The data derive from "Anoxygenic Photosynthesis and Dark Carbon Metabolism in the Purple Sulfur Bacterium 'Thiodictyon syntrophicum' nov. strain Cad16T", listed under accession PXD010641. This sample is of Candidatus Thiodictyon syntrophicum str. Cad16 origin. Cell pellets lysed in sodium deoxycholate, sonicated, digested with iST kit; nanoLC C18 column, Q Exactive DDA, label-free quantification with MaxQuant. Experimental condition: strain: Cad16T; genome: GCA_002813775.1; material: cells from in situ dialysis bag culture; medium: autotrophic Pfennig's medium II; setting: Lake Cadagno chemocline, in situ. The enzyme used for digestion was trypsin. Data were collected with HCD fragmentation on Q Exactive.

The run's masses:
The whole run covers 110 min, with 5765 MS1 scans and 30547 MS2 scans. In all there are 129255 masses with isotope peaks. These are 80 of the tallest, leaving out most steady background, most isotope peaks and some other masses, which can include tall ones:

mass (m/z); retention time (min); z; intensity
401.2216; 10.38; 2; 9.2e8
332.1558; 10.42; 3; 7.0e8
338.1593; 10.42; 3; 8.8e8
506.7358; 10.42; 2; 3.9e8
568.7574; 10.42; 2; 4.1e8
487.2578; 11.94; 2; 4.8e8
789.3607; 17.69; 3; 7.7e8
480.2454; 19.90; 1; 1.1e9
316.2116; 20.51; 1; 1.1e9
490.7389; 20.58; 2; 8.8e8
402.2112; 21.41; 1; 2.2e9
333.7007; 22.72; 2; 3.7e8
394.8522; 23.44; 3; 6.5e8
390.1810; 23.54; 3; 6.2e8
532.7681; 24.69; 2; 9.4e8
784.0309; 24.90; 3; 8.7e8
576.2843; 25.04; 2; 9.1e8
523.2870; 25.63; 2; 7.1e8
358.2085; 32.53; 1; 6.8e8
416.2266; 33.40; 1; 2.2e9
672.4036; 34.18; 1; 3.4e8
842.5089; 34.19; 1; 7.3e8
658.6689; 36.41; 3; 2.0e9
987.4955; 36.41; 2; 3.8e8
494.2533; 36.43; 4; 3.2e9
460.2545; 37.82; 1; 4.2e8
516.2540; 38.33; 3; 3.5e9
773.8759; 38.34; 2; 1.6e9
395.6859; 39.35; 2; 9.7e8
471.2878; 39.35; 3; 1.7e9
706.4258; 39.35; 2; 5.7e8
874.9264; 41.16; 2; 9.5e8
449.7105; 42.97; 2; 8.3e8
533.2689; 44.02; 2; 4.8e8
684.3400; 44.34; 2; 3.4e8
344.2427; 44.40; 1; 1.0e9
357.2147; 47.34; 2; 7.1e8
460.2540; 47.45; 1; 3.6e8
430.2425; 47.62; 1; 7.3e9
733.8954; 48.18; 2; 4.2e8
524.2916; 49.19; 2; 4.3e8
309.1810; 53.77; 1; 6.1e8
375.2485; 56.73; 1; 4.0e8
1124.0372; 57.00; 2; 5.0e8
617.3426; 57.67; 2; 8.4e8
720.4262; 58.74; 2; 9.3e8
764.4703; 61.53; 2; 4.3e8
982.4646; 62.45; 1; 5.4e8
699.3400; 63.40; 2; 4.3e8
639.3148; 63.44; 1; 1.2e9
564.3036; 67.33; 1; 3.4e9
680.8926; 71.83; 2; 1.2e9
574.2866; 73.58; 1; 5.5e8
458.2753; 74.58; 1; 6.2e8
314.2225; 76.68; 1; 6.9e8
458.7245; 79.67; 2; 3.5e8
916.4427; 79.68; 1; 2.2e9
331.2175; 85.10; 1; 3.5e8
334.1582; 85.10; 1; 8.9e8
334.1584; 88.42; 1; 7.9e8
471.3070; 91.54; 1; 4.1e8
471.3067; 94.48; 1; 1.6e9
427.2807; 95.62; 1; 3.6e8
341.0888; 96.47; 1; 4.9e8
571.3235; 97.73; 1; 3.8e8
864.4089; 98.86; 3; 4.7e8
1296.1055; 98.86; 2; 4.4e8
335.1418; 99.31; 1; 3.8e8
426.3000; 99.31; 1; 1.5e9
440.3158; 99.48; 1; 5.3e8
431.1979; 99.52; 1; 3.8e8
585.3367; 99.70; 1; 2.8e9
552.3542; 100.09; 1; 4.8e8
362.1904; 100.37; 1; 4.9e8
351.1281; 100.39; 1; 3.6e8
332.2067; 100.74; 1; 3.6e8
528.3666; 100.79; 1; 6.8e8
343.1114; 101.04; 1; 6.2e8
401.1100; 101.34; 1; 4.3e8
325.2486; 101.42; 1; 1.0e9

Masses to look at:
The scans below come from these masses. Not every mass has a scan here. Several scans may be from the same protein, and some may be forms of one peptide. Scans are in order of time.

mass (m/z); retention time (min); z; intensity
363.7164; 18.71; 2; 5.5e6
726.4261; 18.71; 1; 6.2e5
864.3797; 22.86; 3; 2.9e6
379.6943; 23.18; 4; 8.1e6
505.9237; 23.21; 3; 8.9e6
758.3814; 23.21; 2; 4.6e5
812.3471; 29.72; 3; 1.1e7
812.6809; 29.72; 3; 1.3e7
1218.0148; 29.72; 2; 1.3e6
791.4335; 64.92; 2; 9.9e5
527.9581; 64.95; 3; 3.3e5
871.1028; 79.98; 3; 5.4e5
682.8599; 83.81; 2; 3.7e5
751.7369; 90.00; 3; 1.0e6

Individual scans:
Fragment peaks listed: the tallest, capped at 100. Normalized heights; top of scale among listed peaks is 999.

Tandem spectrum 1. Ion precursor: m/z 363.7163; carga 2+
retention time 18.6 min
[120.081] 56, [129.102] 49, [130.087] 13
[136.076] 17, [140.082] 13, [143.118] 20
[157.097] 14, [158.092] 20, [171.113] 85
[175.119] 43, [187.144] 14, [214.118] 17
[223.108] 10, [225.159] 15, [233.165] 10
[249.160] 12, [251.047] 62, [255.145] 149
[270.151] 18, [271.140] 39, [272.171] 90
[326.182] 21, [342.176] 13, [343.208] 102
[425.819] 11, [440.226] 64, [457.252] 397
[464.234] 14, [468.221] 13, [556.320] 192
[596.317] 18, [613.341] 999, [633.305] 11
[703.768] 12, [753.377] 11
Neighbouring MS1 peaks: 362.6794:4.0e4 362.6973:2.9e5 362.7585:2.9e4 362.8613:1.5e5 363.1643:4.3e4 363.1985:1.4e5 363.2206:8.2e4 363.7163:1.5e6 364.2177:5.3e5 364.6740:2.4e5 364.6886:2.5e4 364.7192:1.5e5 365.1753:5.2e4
Peak assignments:
175.12 → y1
272.17 → y2
343.21 → y3
457.25 → y4
556.32 → y5
613.34 → y6
171.11 → b2
158.09 → y1-NH3
255.15 → y2-NH3
326.18 → y3-NH3
440.23 → y4-NH3
270.15 → y5-NH3^2
596.32 → y6-NH3
143.12 → a2
129.10 → internal GV-CO
157.10 → internal GV
214.12 → internal VN
271.14 → internal GVN
342.18 → internal GVNA
Best match: IGVNAPR [almost certain, 99%]
Protein: Translational regulator CsrA (csrA, A0A2K8UFJ8, Candidatus Thiodictyon)

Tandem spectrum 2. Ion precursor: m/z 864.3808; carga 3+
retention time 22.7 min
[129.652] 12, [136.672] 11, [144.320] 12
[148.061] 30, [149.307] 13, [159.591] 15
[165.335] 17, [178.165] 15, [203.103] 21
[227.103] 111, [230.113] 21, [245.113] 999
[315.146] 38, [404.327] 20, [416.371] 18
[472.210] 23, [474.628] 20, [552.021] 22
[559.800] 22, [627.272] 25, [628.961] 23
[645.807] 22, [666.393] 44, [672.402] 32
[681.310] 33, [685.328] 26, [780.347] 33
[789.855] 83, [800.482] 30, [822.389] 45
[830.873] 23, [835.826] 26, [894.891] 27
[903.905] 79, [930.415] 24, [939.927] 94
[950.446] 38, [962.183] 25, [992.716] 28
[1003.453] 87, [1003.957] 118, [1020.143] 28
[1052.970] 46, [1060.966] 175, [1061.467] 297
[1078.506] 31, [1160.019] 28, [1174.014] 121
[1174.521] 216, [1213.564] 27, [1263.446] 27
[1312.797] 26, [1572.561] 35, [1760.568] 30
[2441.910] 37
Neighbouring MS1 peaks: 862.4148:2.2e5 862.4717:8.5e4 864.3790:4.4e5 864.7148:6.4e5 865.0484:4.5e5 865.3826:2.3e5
Peak assignments:
148.06 → y1
245.11 → y2
685.33 → b6
822.39 → b7
950.45 → b9
1078.51 → b11
681.31 → b14^2
903.91 → b18^2
1003.45 → b20^2
1060.97 → b21^2
1174.01 → b23^2
227.10 → y2-H2O
780.35 → b16-H2O^2
830.87 → b17-H2O^2
894.89 → b18-H2O^2
930.42 → b19-H2O^2
230.11 → internal TQ
1003.96 → b20^2 isotope
1061.47 → b21^2 isotope
1174.52 → b23^2 isotope
Best match: REQAEAHGAGAGPETDTQAQDPEPE [highly likely, 90%]
Protein: Translational regulator CsrA (csrA, A0A2K8UFJ8, Candidatus Thiodictyon)

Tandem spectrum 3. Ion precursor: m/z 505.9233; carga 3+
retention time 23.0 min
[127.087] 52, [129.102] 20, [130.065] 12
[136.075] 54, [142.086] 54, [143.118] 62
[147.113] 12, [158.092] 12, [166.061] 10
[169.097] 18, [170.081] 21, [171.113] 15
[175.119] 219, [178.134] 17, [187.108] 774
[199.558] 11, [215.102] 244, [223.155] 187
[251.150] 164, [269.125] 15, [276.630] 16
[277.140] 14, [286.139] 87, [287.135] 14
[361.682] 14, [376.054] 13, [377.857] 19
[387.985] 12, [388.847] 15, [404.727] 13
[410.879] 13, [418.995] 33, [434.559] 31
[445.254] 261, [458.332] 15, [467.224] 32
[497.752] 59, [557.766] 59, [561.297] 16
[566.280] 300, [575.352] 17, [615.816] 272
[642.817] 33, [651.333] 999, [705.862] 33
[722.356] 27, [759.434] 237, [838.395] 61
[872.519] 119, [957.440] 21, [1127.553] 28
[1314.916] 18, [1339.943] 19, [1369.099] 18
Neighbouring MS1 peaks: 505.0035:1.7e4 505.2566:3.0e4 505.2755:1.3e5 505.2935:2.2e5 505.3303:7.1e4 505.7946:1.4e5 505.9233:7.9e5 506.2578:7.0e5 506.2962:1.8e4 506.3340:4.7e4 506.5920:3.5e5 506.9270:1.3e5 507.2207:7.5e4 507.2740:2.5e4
Peak assignments:
175.12 → y1
467.22 → y3
838.40 → y6
497.75 → y7^2
566.28 → y8^2
615.82 → y9^2
410.88 → y9^3
651.33 → y10^2
434.56 → y10^3
215.10 → b2
286.14 → b3
158.09 → y1-NH3
287.14 → y2-NH3
557.77 → y8-NH3^2
642.82 → y10-NH3^2
187.11 → a2
143.12 → internal VA-CO
171.11 → internal VA
136.08 → imm Y
Best match: DVAVHREEIYER [almost certain, 99%]
Protein: Translational regulator CsrA (csrA, A0A2K8UFJ8, Candidatus Thiodictyon)

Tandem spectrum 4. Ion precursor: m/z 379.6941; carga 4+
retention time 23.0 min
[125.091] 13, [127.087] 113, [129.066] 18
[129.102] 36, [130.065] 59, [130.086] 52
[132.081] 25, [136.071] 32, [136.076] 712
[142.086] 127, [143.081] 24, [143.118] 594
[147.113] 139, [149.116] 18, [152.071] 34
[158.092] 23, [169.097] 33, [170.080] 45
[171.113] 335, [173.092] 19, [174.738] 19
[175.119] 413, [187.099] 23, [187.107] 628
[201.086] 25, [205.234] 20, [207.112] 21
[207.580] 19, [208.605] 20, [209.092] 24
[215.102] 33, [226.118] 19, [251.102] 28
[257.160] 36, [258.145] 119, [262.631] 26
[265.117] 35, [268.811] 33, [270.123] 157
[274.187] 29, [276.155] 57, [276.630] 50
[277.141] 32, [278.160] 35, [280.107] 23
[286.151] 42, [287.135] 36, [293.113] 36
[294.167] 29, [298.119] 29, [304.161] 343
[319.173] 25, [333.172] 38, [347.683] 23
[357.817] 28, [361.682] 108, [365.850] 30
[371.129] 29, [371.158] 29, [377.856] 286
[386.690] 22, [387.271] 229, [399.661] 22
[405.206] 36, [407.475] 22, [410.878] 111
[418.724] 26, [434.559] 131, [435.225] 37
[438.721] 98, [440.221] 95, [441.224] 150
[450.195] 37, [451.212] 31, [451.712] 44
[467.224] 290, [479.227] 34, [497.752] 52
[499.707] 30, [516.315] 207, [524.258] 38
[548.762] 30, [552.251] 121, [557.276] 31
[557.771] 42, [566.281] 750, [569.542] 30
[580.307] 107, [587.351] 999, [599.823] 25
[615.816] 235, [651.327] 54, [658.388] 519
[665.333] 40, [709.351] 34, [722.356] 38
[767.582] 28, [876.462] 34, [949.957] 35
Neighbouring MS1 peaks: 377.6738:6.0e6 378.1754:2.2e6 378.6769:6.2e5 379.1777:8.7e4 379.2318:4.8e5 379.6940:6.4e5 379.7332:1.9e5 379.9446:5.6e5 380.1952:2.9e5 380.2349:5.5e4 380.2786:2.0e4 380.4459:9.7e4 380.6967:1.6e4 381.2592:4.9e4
The same neutral mass as scan 3, at another charge and at about the same time. Recurring here: scan 3's y1, y3, y7^2, y8^2, y9^2, y9^3, y10^2 and y10^3.
Peak assignments:
175.12 → y1
304.16 → y2
467.22 → y3
580.31 → y4
709.35 → y5
497.75 → y7^2
566.28 → y8^2
377.86 → y8^3
615.82 → y9^2
410.88 → y9^3
651.33 → y10^2
434.56 → y10^3
215.10 → b2
158.09 → y1-NH3
286.15 → y2-H2O
287.14 → y2-NH3
450.20 → y3-NH3
557.28 → y8-H2O^2
557.77 → y8-NH3^2
187.11 → a2
258.15 → a3
143.12 → internal VA-CO
171.11 → internal VA
265.12 → internal YE-CO
293.11 → internal YE
294.17 → internal HR
552.25 → internal HREE
136.08 → imm Y
Best match: DVAVHREEIYER [almost certain, 99%]
Protein: Translational regulator CsrA (csrA, A0A2K8UFJ8, Candidatus Thiodictyon)

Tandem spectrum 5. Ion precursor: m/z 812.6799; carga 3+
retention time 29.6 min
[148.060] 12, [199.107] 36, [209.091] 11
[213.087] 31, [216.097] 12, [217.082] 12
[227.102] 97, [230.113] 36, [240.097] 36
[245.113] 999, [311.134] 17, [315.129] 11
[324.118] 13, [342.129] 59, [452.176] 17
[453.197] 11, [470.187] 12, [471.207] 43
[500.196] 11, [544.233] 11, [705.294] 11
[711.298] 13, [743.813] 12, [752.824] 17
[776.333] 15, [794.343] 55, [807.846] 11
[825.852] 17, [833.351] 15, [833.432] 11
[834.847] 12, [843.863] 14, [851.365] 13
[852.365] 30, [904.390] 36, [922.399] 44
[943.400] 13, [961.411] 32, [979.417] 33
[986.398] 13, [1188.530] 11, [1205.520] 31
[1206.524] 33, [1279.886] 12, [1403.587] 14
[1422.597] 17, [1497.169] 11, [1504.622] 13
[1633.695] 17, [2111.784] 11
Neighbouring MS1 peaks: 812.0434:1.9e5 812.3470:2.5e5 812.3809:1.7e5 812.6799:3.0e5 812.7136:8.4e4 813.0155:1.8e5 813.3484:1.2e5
Peak assignments:
148.06 → y1
245.11 → y2
471.21 → y4
794.34 → b8
851.37 → b9
922.40 → b10
979.42 → b11
1205.52 → b13
711.30 → b15^2
825.85 → b17^2
227.10 → y2-H2O
453.20 → y4-H2O
240.10 → b2-H2O
311.13 → b3-H2O
705.29 → b7-H2O
776.33 → b8-H2O
833.35 → b9-H2O
904.39 → b10-H2O
961.41 → b11-H2O
1403.59 → b15-H2O
1504.62 → b16-H2O
752.82 → b16-H2O^2
852.37 → b18-H2O^2
230.11 → a2
213.09 → internal DP
217.08 → internal TD
315.13 → internal AQD
324.12 → internal DPE-H2O
342.13 → internal DPE
470.19 → internal QDPE
1206.52 → b13 isotope
Best match: EQAEAHGAGAGPETDTQAQDPEPE selected as M+1 [highly likely, 90%]
Protein: Translational regulator CsrA (csrA, A0A2K8UFJ8, Candidatus Thiodictyon)

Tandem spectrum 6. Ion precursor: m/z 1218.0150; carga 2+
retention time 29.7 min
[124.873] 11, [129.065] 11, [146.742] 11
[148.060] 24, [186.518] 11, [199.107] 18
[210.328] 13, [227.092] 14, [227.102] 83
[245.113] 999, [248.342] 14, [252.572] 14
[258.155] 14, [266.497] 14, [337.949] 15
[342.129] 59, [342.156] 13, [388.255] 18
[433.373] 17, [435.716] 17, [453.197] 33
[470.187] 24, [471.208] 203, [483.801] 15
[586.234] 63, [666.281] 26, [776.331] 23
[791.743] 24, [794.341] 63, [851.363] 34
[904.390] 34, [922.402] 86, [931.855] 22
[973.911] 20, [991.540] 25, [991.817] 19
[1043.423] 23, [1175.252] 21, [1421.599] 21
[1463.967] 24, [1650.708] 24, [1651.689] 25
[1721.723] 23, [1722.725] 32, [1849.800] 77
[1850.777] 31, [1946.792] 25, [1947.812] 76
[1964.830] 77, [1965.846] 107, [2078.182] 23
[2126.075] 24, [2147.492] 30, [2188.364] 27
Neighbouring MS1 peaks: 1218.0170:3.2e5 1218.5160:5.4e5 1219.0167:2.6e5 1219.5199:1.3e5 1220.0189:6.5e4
Relative to scan 2, this peptide measures about 156.11 Da lighter. Recurring here: scan 2's y1 and y2. Moved by the same mass: that scan's b7 to 666.28 (b6 here), b9 to 794.34 (b8 here), b11 to 922.40 (b10 here).
Peak assignments:
148.06 → y1
245.11 → y2
471.21 → y4
586.23 → y5
666.28 → b6
794.34 → b8
851.36 → b9
922.40 → b10
1421.60 → b15
1650.71 → b17
1721.72 → b18
1849.80 → b19
1964.83 → b20
227.10 → y2-H2O
453.20 → y4-H2O
776.33 → b8-H2O
904.39 → b10-H2O
1946.79 → b20-H2O
1947.81 → b20-NH3
973.91 → b20-H2O^2
129.07 → internal GA
342.13 → internal DPE
470.19 → internal QDPE
1722.73 → b18 isotope
1965.85 → b20 isotope
Best match: EQAEAHGAGAGPETDTQAQDPEPE [highly likely, 90%]
Protein: Translational regulator CsrA (csrA, A0A2K8UFJ8, Candidatus Thiodictyon)

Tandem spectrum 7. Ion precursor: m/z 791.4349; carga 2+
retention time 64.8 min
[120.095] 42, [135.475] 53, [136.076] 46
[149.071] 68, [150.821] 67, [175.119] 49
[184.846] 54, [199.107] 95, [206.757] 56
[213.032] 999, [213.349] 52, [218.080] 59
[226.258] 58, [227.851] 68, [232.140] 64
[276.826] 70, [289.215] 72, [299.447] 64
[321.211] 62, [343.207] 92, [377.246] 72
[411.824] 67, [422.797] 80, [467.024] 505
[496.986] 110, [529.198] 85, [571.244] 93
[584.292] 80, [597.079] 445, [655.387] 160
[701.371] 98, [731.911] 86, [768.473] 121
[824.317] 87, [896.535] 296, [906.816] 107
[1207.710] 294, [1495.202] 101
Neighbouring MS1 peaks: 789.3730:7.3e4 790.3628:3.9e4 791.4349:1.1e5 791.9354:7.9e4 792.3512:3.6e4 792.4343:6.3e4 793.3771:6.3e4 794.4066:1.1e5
Peak assignments:
175.12 → y1
343.21 → y3
655.39 → y6
768.47 → y7
896.54 → y8
1207.71 → y11
Best match: ETGSPTIQLLAQAPR [highly likely, 90%]
Protein: IPTL-CTERM protein sorting domain-containing protein (THSYN_24505, A0A2K8UE08, Candidatus Thiodictyon)

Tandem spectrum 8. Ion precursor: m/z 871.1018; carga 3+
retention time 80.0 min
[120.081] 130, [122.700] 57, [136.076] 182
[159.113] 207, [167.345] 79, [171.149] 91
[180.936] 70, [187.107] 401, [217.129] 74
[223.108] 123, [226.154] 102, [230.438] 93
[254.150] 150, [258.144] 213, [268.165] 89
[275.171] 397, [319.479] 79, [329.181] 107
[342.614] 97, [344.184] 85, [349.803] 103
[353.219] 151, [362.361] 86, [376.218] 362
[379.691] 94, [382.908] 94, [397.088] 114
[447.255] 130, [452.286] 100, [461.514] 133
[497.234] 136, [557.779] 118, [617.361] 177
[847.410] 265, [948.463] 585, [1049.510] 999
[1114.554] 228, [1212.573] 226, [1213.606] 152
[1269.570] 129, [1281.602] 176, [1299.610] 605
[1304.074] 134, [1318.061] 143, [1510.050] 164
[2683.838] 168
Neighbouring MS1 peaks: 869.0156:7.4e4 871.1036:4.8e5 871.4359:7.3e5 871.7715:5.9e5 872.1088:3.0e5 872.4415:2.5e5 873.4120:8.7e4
Peak assignments:
275.17 → y3
376.22 → y4
447.26 → y5
617.36 → y7
847.41 → y9
948.46 → y10
1049.51 → y11
1212.57 → y12
1299.61 → y13
187.11 → b2
258.14 → b3
329.18 → b4
1114.55 → b12
1281.60 → y13-H2O
497.23 → b6-H2O
159.11 → a2
254.15 → internal PGV
353.22 → internal PGVV
452.29 → internal PGVVV
120.08 → imm F
136.08 → imm Y
Best match: SVAAEGFQAPGVVVSYTTDDGLATGAK [almost certain, 99%]
Protein: Class V aminotransferase (THSYN_23405, A0A2K8UDD4, Candidatus Thiodictyon)

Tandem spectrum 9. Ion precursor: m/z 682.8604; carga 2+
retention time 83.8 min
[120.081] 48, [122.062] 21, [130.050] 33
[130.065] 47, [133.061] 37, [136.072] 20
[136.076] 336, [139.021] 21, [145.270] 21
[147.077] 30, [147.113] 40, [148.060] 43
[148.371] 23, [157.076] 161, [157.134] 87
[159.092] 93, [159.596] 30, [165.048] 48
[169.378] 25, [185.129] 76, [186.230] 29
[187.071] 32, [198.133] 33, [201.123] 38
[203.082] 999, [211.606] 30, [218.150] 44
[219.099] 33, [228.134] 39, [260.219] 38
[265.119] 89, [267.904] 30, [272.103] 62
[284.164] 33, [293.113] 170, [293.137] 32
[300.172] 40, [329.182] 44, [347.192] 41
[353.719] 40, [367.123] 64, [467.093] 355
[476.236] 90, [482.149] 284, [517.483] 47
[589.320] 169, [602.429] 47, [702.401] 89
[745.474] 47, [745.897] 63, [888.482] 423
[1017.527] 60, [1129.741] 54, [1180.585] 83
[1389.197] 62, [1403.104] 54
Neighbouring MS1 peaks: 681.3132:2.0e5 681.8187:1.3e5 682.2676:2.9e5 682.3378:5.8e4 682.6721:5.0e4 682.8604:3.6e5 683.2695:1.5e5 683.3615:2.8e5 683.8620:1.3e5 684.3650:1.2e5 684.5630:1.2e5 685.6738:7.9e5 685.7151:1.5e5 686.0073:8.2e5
Peak assignments:
147.11 → y1
218.15 → y2
347.19 → y3
476.24 → y4
589.32 → y5
702.40 → y6
888.48 → y7
1017.53 → y8
1180.59 → y9
185.13 → b2
201.12 → y2-NH3
329.18 → y3-H2O
157.13 → a2
136.08 → imm Y
159.09 → imm W
Best match: LAYEWLLEEAK [almost certain, 99%]
Protein: Uncharacterized protein (THSYN_26705, A0A2K8UFA4, Candidatus Thiodictyon)

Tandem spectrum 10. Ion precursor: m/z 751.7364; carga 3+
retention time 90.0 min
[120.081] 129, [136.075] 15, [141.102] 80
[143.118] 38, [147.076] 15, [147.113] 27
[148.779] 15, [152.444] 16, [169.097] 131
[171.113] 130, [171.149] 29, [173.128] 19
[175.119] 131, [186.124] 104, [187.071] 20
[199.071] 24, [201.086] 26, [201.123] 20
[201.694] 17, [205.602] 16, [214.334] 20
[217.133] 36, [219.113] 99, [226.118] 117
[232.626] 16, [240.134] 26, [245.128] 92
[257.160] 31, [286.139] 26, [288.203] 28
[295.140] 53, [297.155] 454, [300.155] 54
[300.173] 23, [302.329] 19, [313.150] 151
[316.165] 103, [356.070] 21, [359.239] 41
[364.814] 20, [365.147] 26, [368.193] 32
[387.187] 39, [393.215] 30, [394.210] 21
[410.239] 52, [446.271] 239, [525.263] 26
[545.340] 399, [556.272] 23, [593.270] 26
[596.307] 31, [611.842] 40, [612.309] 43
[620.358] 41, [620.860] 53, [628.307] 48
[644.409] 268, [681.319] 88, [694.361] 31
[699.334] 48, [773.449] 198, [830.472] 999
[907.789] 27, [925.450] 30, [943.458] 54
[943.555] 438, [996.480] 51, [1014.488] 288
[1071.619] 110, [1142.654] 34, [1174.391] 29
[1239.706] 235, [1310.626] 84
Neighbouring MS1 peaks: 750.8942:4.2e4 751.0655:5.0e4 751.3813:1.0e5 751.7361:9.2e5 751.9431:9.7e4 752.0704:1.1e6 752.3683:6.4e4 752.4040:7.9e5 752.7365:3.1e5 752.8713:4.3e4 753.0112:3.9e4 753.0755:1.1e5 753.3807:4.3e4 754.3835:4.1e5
Peak assignments:
175.12 → y1
288.20 → y2
359.24 → y3
446.27 → y4
545.34 → y5
644.41 → y6
773.45 → y7
830.47 → y8
943.56 → y9
1071.62 → y10
1142.65 → y11
1239.71 → y12
620.36 → y12^2
171.11 → b2
300.16 → b3
387.19 → b4
699.33 → b7
943.46 → b9
1014.49 → b10
1310.63 → b13
611.84 → y12-NH3^2
681.32 → b7-H2O
925.45 → b9-H2O
996.48 → b10-H2O
143.12 → a2
141.10 → internal AP-CO
169.10 → internal AP
187.07 → internal GE
201.09 → internal AE
217.13 → internal PF-CO
219.11 → internal FA
226.12 → internal PQ
240.13 → internal APA
245.13 → internal PF
286.14 → internal GEV
295.14 → internal SPQ-H2O
297.16 → internal PAQ
313.15 → internal SPQ
316.17 → internal PFA
368.19 → internal APAQ
410.24 → internal PAQL
596.31 → internal PAQLGE
612.31 → internal PFAPAQ
628.31 → internal PQSPFA
120.08 → imm F
620.86 → y12^2 isotope
Best match: VAESPQSPFAPAQLGEVVSAIR [almost certain, 99%]
Protein: Class V aminotransferase (THSYN_23405, A0A2K8UDD4, Candidatus Thiodictyon)

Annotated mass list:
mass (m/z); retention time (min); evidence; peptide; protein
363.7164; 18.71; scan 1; IGVNAPR; csrA
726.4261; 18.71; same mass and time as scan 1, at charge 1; IGVNAPR; csrA
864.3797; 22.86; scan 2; REQAEAHGAGAGPETDTQAQDPEPE; csrA
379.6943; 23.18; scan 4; DVAVHREEIYER; csrA
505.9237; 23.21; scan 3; DVAVHREEIYER; csrA
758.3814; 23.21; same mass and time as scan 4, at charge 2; DVAVHREEIYER; csrA
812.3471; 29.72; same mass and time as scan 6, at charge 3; EQAEAHGAGAGPETDTQAQDPEPE; csrA
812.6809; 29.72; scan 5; EQAEAHGAGAGPETDTQAQDPEPE selected as M+1; csrA
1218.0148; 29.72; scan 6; EQAEAHGAGAGPETDTQAQDPEPE; csrA
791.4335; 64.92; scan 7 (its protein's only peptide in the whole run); ETGSPTIQLLAQAPR; IPTL-CTERM protein sorting domain-containing protein (A0A2K8UE08) (rests on one peptide)
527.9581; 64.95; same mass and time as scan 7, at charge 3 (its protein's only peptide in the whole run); ETGSPTIQLLAQAPR; IPTL-CTERM protein sorting domain-containing protein (A0A2K8UE08) (rests on one peptide)
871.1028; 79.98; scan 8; SVAAEGFQAPGVVVSYTTDDGLATGAK; Class V aminotransferase (A0A2K8UDD4)
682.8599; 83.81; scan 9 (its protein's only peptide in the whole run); LAYEWLLEEAK; Uncharacterized protein (A0A2K8UFA4) (rests on one peptide)
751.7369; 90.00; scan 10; VAESPQSPFAPAQLGEVVSAIR; Class V aminotransferase (A0A2K8UDD4)

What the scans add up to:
- Scans 1, 2, 3, 4, 5 and 6: 4 peptides of Translational regulator CsrA (csrA, A0A2K8UFJ8, Candidatus Thiodictyon). These scans cover residues 32-50 and 53-77 of its 77 residues.
- Scans 8 and 10: 2 peptides of Class V aminotransferase (THSYN_23405, A0A2K8UDD4, Candidatus Thiodictyon). These scans cover residues 109-130 and 296-322 of its 375 residues.